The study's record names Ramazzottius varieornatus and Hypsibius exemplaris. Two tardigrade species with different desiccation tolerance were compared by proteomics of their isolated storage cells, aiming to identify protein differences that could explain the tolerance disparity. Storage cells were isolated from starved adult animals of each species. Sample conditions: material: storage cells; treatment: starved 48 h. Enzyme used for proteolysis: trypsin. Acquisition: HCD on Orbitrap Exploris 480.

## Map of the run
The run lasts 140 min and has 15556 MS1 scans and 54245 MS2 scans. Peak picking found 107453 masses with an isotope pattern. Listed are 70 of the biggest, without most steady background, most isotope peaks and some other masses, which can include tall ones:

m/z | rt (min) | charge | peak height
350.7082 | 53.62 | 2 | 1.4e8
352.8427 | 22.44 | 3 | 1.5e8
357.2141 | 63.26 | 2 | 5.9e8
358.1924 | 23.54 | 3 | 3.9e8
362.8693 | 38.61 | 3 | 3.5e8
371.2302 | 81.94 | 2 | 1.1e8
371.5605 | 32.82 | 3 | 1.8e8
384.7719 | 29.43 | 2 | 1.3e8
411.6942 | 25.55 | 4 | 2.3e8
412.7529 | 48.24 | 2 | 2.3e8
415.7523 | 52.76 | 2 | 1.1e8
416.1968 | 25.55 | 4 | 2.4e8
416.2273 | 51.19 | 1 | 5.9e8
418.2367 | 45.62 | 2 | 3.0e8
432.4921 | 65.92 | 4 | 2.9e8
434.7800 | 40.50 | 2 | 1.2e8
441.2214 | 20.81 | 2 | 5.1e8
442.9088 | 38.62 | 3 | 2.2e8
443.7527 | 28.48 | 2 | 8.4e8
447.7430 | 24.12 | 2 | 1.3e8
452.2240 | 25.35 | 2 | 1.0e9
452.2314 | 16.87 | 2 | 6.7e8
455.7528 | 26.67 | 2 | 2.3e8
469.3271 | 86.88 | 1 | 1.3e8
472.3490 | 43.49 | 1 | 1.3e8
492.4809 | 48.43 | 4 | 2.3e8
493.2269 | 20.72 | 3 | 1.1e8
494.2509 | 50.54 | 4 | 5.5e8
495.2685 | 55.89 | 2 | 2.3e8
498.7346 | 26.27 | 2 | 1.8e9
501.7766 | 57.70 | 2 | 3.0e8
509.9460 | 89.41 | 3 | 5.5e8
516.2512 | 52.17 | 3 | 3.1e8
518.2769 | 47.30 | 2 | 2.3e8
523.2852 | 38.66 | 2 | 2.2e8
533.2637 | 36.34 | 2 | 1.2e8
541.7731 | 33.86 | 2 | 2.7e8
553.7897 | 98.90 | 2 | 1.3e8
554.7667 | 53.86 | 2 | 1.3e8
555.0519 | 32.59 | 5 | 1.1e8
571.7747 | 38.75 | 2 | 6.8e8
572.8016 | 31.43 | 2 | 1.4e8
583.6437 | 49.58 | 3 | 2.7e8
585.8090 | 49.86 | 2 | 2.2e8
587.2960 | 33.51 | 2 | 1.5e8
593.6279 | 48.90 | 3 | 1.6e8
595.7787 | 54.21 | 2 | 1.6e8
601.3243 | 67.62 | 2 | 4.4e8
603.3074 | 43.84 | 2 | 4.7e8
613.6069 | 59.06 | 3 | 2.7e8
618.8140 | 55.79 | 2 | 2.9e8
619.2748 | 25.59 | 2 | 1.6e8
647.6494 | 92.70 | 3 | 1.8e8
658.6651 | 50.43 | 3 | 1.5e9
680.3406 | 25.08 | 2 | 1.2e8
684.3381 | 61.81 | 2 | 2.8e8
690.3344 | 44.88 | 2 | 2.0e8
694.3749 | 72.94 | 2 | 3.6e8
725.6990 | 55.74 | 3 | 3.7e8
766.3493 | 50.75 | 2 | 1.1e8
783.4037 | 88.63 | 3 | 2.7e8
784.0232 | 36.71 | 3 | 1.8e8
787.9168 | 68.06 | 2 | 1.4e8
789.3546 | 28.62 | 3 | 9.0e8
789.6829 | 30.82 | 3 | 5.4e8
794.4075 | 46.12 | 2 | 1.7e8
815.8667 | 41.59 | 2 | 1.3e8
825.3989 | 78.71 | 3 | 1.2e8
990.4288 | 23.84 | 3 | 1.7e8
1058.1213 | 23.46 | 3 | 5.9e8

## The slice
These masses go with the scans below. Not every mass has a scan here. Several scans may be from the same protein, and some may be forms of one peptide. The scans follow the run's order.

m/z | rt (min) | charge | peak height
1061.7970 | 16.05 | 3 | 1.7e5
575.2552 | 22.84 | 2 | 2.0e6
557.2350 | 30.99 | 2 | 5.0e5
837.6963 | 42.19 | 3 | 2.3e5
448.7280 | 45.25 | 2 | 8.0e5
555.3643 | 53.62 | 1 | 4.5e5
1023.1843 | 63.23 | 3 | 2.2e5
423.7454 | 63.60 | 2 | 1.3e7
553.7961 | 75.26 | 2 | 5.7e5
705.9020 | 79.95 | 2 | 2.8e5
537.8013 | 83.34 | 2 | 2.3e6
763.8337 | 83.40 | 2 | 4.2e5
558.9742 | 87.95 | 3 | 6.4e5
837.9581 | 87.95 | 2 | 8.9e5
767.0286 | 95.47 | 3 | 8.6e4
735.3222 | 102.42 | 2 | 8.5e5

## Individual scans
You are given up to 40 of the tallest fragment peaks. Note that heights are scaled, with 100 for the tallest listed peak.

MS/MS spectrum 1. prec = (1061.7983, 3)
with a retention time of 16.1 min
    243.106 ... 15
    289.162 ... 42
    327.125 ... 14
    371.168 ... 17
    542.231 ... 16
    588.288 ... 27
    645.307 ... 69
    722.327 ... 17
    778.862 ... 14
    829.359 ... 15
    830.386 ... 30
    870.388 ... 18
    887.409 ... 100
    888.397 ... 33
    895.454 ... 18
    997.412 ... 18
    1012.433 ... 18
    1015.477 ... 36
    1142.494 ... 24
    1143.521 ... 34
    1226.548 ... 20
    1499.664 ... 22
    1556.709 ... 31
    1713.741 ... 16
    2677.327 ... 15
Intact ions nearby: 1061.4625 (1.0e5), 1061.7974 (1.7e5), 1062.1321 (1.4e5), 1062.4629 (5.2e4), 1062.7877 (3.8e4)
Ranked matches: {"SQQGGQQDGQQGGNQQGGGGGQQQGGQGGNQGGR picked at isotope +1": "90%"}
Matched peaks:
| m/z | ion |
|---|---|
| 289.162 | y3 |
| 327.125 | b3-NH3 |
| 371.168 | internal NQQ |
| 588.288 | y6 |
| 645.307 | y7 |
| 778.862 | y18 2+ |
| 829.359 | b8 |
| 830.386 | y9 |
| 870.388 | y10-NH3 |
| 887.409 | y10 |
| 997.412 | b10-NH3 |
| 1012.433 | y23-NH3 2+ |
| 1015.477 | y11 |
| 1142.494 | b11 |
| 1143.521 | y12 |
| 1499.664 | y17 |
| 1556.709 | y18 |

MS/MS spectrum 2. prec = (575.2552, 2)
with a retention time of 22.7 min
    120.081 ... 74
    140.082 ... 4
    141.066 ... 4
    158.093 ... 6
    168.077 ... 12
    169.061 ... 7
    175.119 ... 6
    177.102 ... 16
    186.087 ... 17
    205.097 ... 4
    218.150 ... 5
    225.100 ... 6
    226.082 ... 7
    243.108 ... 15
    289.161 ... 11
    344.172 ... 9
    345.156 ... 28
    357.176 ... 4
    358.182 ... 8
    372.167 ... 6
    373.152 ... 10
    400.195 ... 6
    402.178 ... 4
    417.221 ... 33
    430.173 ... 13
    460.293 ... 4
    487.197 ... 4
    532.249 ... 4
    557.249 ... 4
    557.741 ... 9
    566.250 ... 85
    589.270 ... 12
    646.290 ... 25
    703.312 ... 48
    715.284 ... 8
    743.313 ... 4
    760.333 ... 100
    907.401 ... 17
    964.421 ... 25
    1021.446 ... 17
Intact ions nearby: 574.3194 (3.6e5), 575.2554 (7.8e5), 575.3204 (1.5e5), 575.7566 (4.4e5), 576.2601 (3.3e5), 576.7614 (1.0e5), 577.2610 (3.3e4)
Ranked matches: {"QGGFGGGGDQGGR": "99%"}
Matched peaks:
| m/z | ion |
|---|---|
| 120.081 | F immonium |
| 158.093 | a2 |
| 168.077 | b2-H2O |
| 169.061 | b2-NH3 |
| 175.119 | y1 |
| 177.102 | internal GF-CO |
| 186.087 | b2 |
| 205.097 | internal GF |
| 225.100 | b3-H2O |
| 226.082 | b3-NH3 |
| 243.108 | b3 |
| 289.161 | y3 |
| 372.167 | b4-H2O |
| 373.152 | b4-NH3 |
| 400.195 | y4-NH3 |
| 417.221 | y4 |
| 430.173 | b5-NH3 |
| 487.197 | b6-NH3 |
| 532.249 | y5 |
| 566.250 | prec-H2O 2+ |
| 589.270 | y6 |
| 646.290 | y7 |
| 703.312 | y8 |
| 715.284 | b9-H2O |
| 743.313 | y9-NH3 |
| 760.333 | y9 |
| 907.401 | y10 |
| 964.421 | y11 |
| 1021.446 | y12 |

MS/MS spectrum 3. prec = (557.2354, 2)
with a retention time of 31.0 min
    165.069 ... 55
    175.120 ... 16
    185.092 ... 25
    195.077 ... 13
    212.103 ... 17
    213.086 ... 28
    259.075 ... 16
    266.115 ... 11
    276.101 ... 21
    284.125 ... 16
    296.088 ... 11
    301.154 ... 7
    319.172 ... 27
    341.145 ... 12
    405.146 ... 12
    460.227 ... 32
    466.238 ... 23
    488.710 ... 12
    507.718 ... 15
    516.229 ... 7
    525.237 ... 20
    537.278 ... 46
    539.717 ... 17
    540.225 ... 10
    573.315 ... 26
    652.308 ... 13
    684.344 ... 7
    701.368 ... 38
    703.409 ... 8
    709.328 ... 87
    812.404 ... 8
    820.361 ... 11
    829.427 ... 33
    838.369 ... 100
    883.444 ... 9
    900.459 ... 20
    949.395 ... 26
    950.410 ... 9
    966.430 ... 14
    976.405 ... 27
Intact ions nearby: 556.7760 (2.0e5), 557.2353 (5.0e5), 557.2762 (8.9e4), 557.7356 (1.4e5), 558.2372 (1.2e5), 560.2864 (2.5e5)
Ranked matches: {"M(ox)QEGDAFGSR": "99%"}
Matched peaks:
| m/z | ion |
|---|---|
| 175.120 | y1 |
| 212.103 | b2-CH4SO |
| 259.075 | b2-NH3 |
| 276.101 | b2 |
| 319.172 | y3 |
| 341.145 | b3-CH4SO |
| 405.146 | b3 |
| 466.238 | y4 |
| 525.237 | prec-CH4SO 2+ |
| 537.278 | y5 |
| 652.308 | y6 |
| 709.328 | y7 |
| 820.361 | y8-H2O |
| 838.369 | y8 |
| 949.395 | y9-NH3 |
| 966.430 | y9 |
Another precursor seems to contribute: DPAQQLGNNR [z=2] - b2 213.086, b3 284.125, y4 460.227, y5 573.315, y6 701.368, y7 829.427

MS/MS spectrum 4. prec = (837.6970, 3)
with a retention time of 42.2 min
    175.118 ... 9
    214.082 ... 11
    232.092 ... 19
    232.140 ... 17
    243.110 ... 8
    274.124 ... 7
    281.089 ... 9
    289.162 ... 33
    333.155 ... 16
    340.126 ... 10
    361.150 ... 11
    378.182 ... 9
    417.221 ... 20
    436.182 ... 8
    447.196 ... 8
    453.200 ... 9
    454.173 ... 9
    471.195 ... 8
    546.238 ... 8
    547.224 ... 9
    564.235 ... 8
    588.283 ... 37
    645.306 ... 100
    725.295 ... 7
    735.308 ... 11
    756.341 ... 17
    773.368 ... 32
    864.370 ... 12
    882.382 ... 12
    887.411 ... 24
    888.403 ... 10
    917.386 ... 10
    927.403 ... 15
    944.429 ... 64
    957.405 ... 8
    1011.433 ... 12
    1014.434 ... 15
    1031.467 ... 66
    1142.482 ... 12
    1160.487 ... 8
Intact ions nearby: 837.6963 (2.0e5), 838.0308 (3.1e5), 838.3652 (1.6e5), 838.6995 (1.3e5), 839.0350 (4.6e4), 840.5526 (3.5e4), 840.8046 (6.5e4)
Ranked matches: {"SGSFGQGGGFQGGGGNQSGNQGGNQGGR": "99%"}
Matched peaks:
| m/z | ion |
|---|---|
| 175.118 | y1 |
| 214.082 | b3-H2O |
| 232.092 | b3 |
| 232.140 | y2 |
| 243.110 | internal NQ |
| 289.162 | y3 |
| 333.155 | internal FGQ |
| 361.150 | b4-H2O |
| 417.221 | y4 |
| 436.182 | b5 |
| 546.238 | b6-H2O |
| 547.224 | b6-NH3 |
| 564.235 | b6 |
| 588.283 | y6 |
| 645.306 | y7 |
| 735.308 | b9 |
| 756.341 | y8-NH3 |
| 773.368 | y8 |
| 864.370 | b10-H2O |
| 882.382 | b10 |
| 887.411 | y9 |
| 917.386 | y20 2+ |
| 927.403 | y10-NH3 |
| 944.429 | y10 |
| 1014.434 | y11-NH3 |
| 1031.467 | y11 |
| 1142.482 | y12-NH3 |

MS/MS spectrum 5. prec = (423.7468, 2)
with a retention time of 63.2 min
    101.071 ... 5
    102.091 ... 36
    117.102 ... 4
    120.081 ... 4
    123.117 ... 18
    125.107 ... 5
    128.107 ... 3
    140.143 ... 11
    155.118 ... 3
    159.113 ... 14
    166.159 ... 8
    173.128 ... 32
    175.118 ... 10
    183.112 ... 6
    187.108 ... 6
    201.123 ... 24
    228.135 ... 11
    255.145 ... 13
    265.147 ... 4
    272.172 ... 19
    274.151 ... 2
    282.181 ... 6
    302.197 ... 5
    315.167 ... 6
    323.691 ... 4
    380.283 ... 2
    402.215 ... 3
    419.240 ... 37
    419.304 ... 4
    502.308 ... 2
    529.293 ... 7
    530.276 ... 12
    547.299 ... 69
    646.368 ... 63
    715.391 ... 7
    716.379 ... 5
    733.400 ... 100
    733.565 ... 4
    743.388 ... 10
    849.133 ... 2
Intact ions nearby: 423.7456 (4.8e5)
Ranked matches: {"LSVQFPR": "99%"}
Matched peaks:
| m/z | ion |
|---|---|
| 101.071 | Q immonium |
| 120.081 | F immonium |
| 159.113 | internal SV-CO |
| 173.128 | a2 |
| 175.118 | y1 |
| 183.112 | b2-H2O |
| 187.108 | internal SV |
| 201.123 | b2 |
| 228.135 | internal VQ |
| 255.145 | y2-NH3 |
| 272.172 | y2 |
| 274.151 | y4 2+ |
| 282.181 | b3-H2O |
| 315.167 | internal SVQ |
| 323.691 | y5 2+ |
| 402.215 | y3-NH3 |
| 419.240 | y3 |
| 530.276 | y4-NH3 |
| 547.299 | y4 |
| 646.368 | y5 |
| 715.391 | y6-H2O |
| 716.379 | y6-NH3 |
| 733.400 | y6 |

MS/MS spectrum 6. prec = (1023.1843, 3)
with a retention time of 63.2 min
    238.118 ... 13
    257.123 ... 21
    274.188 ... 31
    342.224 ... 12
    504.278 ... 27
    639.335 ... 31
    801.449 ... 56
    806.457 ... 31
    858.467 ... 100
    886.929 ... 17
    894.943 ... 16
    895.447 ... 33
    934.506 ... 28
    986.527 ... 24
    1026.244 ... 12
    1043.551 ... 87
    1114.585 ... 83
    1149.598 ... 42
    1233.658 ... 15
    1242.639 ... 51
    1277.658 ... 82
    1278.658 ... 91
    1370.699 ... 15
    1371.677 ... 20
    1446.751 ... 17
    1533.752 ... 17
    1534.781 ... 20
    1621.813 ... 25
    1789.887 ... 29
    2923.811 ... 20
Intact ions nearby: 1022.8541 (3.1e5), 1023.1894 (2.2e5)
Ranked matches: {"ITNLQHVQSQQPASYQQAGQGPSLTEVR picked at isotope +2": "95%"}
Matched peaks:
| m/z | ion |
|---|---|
| 257.123 | internal QQ |
| 274.188 | y2 |
| 504.278 | y4 |
| 639.335 | b11 2+ |
| 801.449 | y7 |
| 806.457 | b7 |
| 858.467 | y8 |
| 894.943 | y17 2+ |
| 895.447 | y17 2+ isotope |
| 934.506 | b8 |
| 986.527 | y9 |
| 1043.551 | y10 |
| 1114.585 | y11 |
| 1149.598 | b10 |
| 1242.639 | y12 |
| 1277.658 | b11 |
| 1278.658 | b11 isotope |
| 1370.699 | y13 |
| 1533.752 | y14 |

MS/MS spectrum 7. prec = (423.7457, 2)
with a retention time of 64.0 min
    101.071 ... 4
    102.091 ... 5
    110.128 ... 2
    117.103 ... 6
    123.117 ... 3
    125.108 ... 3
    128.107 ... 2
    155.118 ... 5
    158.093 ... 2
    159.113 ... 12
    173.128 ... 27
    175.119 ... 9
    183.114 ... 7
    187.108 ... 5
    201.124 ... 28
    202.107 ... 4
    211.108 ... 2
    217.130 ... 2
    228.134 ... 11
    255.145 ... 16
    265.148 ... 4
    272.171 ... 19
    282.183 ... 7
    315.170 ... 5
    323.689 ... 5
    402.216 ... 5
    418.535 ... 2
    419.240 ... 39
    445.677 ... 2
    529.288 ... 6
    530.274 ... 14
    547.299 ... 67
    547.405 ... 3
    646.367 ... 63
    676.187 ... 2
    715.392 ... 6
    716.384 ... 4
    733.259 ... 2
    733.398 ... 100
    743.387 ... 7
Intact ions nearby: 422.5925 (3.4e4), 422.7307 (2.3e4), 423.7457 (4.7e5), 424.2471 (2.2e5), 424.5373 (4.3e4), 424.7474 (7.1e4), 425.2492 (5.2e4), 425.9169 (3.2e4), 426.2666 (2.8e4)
The same precursor as scan 5. Shared peaks include scan 5's b2, y1, y2, y3, y4, y5, y5 2+ and y6.
Ranked matches: {"LSVQFPR": "99%"}
Matched peaks:
| m/z | ion |
|---|---|
| 101.071 | Q immonium |
| 158.093 | y1-NH3 |
| 159.113 | internal SV-CO |
| 173.128 | a2 |
| 175.119 | y1 |
| 183.114 | b2-H2O |
| 187.108 | internal SV |
| 201.124 | b2 |
| 228.134 | internal VQ |
| 255.145 | y2-NH3 |
| 272.171 | y2 |
| 282.183 | b3-H2O |
| 315.170 | y5-NH3 2+ |
| 323.689 | y5 2+ |
| 402.216 | y3-NH3 |
| 419.240 | y3 |
| 529.288 | y4-H2O |
| 530.274 | y4-NH3 |
| 547.299 | y4 |
| 646.367 | y5 |
| 715.392 | y6-H2O |
| 733.398 | y6 |

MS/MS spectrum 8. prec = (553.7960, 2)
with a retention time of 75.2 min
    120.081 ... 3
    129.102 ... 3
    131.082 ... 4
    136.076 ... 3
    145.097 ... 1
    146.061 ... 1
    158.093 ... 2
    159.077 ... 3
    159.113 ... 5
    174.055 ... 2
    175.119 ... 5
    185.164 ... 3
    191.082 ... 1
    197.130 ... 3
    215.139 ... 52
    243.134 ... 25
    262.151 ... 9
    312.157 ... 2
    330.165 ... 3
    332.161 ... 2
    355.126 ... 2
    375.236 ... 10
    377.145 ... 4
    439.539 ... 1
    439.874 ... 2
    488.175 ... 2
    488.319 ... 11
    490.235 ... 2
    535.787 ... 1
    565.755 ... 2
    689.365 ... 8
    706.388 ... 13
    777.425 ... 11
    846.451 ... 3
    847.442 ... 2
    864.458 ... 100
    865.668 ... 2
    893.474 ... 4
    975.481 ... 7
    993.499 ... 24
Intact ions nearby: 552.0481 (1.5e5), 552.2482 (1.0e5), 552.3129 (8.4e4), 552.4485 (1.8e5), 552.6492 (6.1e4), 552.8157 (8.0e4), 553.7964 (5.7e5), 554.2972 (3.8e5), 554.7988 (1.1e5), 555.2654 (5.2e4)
Ranked matches: {"LESAW(diox)LLSR": "90%"}
Matched peaks:
| m/z | ion |
|---|---|
| 131.082 | internal SA-CO |
| 158.093 | y1-NH3 |
| 159.077 | internal SA |
| 175.119 | y1 |
| 215.139 | a2 |
| 243.134 | b2 |
| 262.151 | y2 |
| 312.157 | b3-H2O |
| 330.165 | b3 |
| 332.161 | internal W(diox)L |
| 375.236 | y3 |
| 377.145 | internal SAW(diox) |
| 488.319 | y4 |
| 689.365 | y5-NH3 |
| 706.388 | y5 |
| 777.425 | y6 |
| 846.451 | y7-H2O |
| 864.458 | y7 |
| 975.481 | y8-H2O |
| 993.499 | y8 |

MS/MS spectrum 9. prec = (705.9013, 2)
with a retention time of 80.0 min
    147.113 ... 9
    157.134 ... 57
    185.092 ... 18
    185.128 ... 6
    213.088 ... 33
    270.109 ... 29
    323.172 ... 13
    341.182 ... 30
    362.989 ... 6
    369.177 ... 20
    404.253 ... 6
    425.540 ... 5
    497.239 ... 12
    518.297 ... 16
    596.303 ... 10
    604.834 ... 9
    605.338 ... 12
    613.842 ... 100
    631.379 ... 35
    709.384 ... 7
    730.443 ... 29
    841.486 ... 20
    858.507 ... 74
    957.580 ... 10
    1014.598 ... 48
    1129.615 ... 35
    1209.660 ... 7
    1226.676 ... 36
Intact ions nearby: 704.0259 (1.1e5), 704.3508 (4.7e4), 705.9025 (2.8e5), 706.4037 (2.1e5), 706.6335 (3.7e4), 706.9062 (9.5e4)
Ranked matches: {"ALPDGVQVLNSGIK": "99%"}
Matched peaks:
| m/z | ion |
|---|---|
| 147.113 | y1 |
| 157.134 | a2 |
| 185.092 | internal PD-CO |
| 185.128 | b2 |
| 213.088 | internal PD |
| 270.109 | internal PDG |
| 369.177 | internal PDGV |
| 404.253 | y4 |
| 497.239 | internal PDGVQ |
| 518.297 | y5 |
| 596.303 | internal PDGVQV |
| 604.834 | y12-H2O 2+ |
| 605.338 | y12-NH3 2+ |
| 613.842 | y12 2+ |
| 631.379 | y6 |
| 730.443 | y7 |
| 841.486 | y8-NH3 |
| 858.507 | y8 |
| 957.580 | y9 |
| 1014.598 | y10 |
| 1129.615 | y11 |
| 1209.660 | y12-NH3 |
| 1226.676 | y12 |

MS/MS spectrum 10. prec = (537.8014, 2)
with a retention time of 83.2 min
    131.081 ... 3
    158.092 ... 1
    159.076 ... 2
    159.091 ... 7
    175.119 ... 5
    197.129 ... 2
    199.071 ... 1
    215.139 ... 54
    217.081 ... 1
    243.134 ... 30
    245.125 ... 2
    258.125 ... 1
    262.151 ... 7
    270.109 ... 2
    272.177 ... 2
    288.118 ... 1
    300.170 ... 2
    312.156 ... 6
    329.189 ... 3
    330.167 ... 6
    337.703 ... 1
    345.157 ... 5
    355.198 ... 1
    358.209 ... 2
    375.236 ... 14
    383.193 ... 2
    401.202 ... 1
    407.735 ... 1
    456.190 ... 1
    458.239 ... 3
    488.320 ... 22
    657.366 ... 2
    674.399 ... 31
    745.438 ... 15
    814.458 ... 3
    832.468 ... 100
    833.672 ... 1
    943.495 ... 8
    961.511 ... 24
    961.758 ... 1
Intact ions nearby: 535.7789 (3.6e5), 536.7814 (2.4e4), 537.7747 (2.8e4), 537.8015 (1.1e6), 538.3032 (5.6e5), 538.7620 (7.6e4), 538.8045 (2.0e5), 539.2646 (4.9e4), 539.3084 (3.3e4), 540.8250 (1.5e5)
Relative to scan 8, the neutral mass is about 31.99 Da lighter. Recurring here: that scan's b2, b3, y1, y2, y3 and y4. Shifted by that mass: scan 8's y5 to 674.399, y6 to 745.438, y7 to 832.468, y8 to 961.511.
Ranked matches: {"LESAWLLSR": "99%"}
Matched peaks:
| m/z | ion |
|---|---|
| 131.081 | internal SA-CO |
| 158.092 | y1-NH3 |
| 159.076 | internal SA |
| 159.091 | W immonium |
| 175.119 | y1 |
| 199.071 | internal ES-H2O |
| 215.139 | a2 |
| 217.081 | internal ES |
| 243.134 | b2 |
| 245.125 | y2-NH3 |
| 258.125 | internal AW |
| 262.151 | y2 |
| 270.109 | internal ESA-H2O |
| 272.177 | internal WL-CO |
| 288.118 | internal ESA |
| 300.170 | internal WL |
| 312.156 | b3-H2O |
| 329.189 | y5-NH3 2+ |
| 330.167 | b3 |
| 337.703 | y5 2+ |
| 345.157 | internal SAW |
| 358.209 | y3-NH3 |
| 375.236 | y3 |
| 383.193 | b4-H2O |
| 401.202 | b4 |
| 407.735 | y7-H2O 2+ |
| 458.239 | internal SAWL |
| 488.320 | y4 |
| 657.366 | y5-NH3 |
| 674.399 | y5 |
| 745.438 | y6 |
| 814.458 | y7-H2O |
| 832.468 | y7 |
| 943.495 | y8-H2O |
| 961.511 | y8 |

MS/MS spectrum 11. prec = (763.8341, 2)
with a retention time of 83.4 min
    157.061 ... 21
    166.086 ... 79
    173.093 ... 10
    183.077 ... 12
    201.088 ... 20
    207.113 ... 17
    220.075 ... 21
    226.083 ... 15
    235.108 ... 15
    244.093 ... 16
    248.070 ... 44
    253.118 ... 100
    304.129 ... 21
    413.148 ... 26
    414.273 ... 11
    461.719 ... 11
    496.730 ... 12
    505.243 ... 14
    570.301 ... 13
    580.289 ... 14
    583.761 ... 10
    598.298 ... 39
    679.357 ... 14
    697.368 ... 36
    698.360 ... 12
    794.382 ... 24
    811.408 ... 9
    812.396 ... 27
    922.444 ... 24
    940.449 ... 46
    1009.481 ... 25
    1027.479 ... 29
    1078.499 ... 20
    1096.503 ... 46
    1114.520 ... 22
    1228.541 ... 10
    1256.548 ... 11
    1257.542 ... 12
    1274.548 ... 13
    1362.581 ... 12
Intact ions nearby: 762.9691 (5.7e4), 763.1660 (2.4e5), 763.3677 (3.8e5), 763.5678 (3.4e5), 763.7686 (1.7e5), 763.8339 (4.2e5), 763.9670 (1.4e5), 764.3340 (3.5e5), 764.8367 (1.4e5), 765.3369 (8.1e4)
Ranked matches: {"EAFLHVDQSSC(cam)SF": "99%"}
Matched peaks:
| m/z | ion |
|---|---|
| 166.086 | y1 |
| 173.093 | a2 |
| 183.077 | b2-H2O |
| 201.088 | b2 |
| 220.075 | internal SC(cam)-CO |
| 235.108 | y2-H2O |
| 244.093 | internal DQ |
| 248.070 | internal SC(cam) |
| 253.118 | y2 |
| 413.148 | y3 |
| 461.719 | b8-H2O 2+ |
| 505.243 | b9-H2O 2+ |
| 570.301 | a5 |
| 580.289 | b5-H2O |
| 598.298 | b5 |
| 679.357 | b6-H2O |
| 697.368 | b6 |
| 794.382 | b7-H2O |
| 812.396 | b7 |
| 922.444 | b8-H2O |
| 940.449 | b8 |
| 1009.481 | b9-H2O |
| 1027.479 | b9 |
| 1096.503 | b10-H2O |
| 1114.520 | b10 |
| 1256.548 | b11-H2O |
| 1257.542 | b11-H2O isotope |
| 1274.548 | b11 |

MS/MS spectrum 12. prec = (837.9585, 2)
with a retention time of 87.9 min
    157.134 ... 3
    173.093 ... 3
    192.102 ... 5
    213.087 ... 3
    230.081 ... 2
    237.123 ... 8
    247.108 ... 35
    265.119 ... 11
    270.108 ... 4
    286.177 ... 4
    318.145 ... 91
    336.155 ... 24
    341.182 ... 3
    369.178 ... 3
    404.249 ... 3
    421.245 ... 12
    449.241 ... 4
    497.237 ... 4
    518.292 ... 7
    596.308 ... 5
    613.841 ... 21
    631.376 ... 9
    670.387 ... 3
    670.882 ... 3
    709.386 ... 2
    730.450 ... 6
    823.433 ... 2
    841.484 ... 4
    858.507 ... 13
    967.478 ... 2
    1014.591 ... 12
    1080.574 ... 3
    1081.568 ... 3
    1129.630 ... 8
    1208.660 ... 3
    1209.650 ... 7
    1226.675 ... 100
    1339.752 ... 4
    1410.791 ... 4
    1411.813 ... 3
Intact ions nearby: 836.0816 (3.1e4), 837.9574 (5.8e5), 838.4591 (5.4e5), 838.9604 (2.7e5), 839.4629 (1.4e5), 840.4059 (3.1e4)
Compared with scan 9, the neutral mass is about 264.11 Da heavier. Recurring here: scan 9's y5, y6, y7, y8, y10, y11, y12 and y12 2+. Shifted by that mass: that scan's b2 to 449.241 (b4 here).
Ranked matches: {"YTALPDGVQVLNSGIK": "99%"}
Matched peaks:
| m/z | ion |
|---|---|
| 173.093 | internal TA |
| 213.087 | internal PD |
| 237.123 | a2 |
| 247.108 | b2-H2O |
| 265.119 | b2 |
| 270.108 | internal PDG |
| 286.177 | internal TAL |
| 318.145 | b3-H2O |
| 336.155 | b3 |
| 369.178 | internal PDGV |
| 404.249 | y4 |
| 421.245 | y8-NH3 2+ |
| 449.241 | b4 |
| 497.237 | internal PDGVQ |
| 518.292 | y5 |
| 596.308 | internal PDGVQV |
| 613.841 | y12 2+ |
| 631.376 | y6 |
| 670.387 | y13 2+ |
| 730.450 | y7 |
| 841.484 | y8-NH3 |
| 858.507 | y8 |
| 1014.591 | y10 |
| 1129.630 | y11 |
| 1208.660 | y12-H2O |
| 1209.650 | y12-NH3 |
| 1226.675 | y12 |
| 1339.752 | y13 |
| 1410.791 | y14 |

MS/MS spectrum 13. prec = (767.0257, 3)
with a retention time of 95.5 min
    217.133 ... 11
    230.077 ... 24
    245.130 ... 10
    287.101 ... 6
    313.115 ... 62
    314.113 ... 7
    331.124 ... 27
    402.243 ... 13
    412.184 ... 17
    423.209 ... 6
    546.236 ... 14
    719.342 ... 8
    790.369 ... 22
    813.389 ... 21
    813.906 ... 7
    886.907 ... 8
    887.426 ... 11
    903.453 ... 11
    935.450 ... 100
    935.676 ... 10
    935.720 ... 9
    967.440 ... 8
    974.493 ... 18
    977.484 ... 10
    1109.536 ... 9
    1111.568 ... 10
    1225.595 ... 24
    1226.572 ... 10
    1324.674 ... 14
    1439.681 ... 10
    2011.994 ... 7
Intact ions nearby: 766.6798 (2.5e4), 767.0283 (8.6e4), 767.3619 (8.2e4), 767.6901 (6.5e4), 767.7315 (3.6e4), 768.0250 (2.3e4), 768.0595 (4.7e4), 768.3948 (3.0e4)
Ranked matches: {"DNTVPFWDVGGHAIASDDQVR": "90%"}
Matched peaks:
| m/z | ion |
|---|---|
| 217.133 | internal PF-CO |
| 230.077 | b2 |
| 245.130 | internal PF |
| 313.115 | b3-H2O |
| 331.124 | b3 |
| 402.243 | y3 |
| 412.184 | b4-H2O |
| 546.236 | internal PFWD |
| 719.342 | y6 |
| 790.369 | y7 |
| 813.389 | y15 2+ |
| 886.907 | y16 2+ |
| 903.453 | y8 |
| 935.450 | y17 2+ |
| 974.493 | y9 |
| 1111.568 | y10 |
| 1225.595 | y12 |
| 1324.674 | y13 |
| 1439.681 | y14 |

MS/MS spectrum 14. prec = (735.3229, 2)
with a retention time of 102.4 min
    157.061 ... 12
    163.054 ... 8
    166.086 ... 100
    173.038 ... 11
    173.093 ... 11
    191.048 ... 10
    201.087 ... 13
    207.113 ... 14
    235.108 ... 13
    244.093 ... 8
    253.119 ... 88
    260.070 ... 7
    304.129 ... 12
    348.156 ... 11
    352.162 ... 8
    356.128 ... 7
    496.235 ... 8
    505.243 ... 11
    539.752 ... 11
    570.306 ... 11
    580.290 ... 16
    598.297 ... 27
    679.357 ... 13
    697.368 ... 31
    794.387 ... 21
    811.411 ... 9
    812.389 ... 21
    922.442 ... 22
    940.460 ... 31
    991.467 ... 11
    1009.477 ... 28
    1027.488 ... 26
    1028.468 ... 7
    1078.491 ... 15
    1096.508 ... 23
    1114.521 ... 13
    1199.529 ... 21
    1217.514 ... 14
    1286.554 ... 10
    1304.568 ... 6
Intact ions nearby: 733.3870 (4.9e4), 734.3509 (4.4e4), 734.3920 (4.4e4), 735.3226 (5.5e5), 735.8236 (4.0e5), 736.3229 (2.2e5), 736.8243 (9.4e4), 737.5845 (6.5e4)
Relative to scan 11, this peptide measures about 57.02 Da lighter. The peaks in common include scan 11's b5, b6, b7, b8, b9, b10, y1 and y2. Moved by the same mass: that scan's y3 to 356.128.
Ranked matches: {"EAFLHVDQSSCSF": "99%"}
Matched peaks:
| m/z | ion |
|---|---|
| 163.054 | internal SC-CO |
| 166.086 | y1 |
| 173.038 | internal SC-H2O |
| 173.093 | a2 |
| 191.048 | internal SC |
| 201.087 | b2 |
| 235.108 | y2-H2O |
| 244.093 | internal DQ |
| 253.119 | y2 |
| 348.156 | b3 |
| 352.162 | internal HVD |
| 356.128 | y3 |
| 505.243 | b9-H2O 2+ |
| 570.306 | a5 |
| 580.290 | b5-H2O |
| 598.297 | b5 |
| 679.357 | b6-H2O |
| 697.368 | b6 |
| 794.387 | b7-H2O |
| 812.389 | b7 |
| 922.442 | b8-H2O |
| 940.460 | b8 |
| 1009.477 | b9-H2O |
| 1027.488 | b9 |
| 1096.508 | b10-H2O |
| 1114.521 | b10 |
| 1199.529 | b11-H2O |
| 1286.554 | b12-H2O |
| 1304.568 | b12 |

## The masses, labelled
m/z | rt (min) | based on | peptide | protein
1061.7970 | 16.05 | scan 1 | SQQGGQQDGQQGGNQQGGGGGQQQGGQGGNQGGR picked at isotope +1 | Uncharacterized protein (A0A1D1UYY5)
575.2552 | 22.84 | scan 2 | QGGFGGGGDQGGR | Uncharacterized protein (A0A1D1UYY5)
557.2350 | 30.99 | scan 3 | M(ox)QEGDAFGSR | L-type lectin-like domain-containing protein (A0A1D1UZV9)
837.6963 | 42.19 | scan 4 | SGSFGQGGGFQGGGGNQSGNQGGNQGGR | Uncharacterized protein (A0A1D1UYY5)
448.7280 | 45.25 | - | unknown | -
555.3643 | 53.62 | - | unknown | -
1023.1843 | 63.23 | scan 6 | ITNLQHVQSQQPASYQQAGQGPSLTEVR picked at isotope +2 | L-type lectin-like domain-containing protein (A0A1D1UZV9)
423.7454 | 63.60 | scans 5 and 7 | LSVQFPR | Apolipoprotein D (A0A1D1UJR8)
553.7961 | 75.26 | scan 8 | LESAW(diox)LLSR | Apolipoprotein D (A0A1D1UJR8)
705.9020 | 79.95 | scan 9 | ALPDGVQVLNSGIK | Apolipoprotein D (A0A1D1UJR8)
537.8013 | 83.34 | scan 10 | LESAWLLSR | Apolipoprotein D (A0A1D1UJR8)
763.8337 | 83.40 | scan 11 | EAFLHVDQSSC(cam)SF | Apolipoprotein D (A0A1D1UJR8)
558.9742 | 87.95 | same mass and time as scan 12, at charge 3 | YTALPDGVQVLNSGIK | Apolipoprotein D (A0A1D1UJR8)
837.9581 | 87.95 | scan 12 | YTALPDGVQVLNSGIK | Apolipoprotein D (A0A1D1UJR8)
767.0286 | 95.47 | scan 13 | DNTVPFWDVGGHAIASDDQVR | L-type lectin-like domain-containing protein (A0A1D1UZV9)
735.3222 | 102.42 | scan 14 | EAFLHVDQSSCSF | Apolipoprotein D (A0A1D1UJR8)

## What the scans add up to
- Scans 1, 2 and 4: 3 peptides of Uncharacterized protein (RvY_06383, A0A1D1UYY5). These scans cover residues 170-182, 263-296 and 454-481 of its 484 residues.
- Scans 3, 6 and 13: 3 peptides of L-type lectin-like domain-containing protein (RvY_05791, A0A1D1UZV9). These scans cover residues 43-63, 114-123 and 420-447 of its 510 residues.
- Scans 5, 7, 8, 9, 10, 11, 12 and 14: 5 peptides of Apolipoprotein D (RvY_00321-1, A0A1D1UJR8). These scans cover residues 74-89, 113-119, 149-157 and 182-194 of its 194 residues.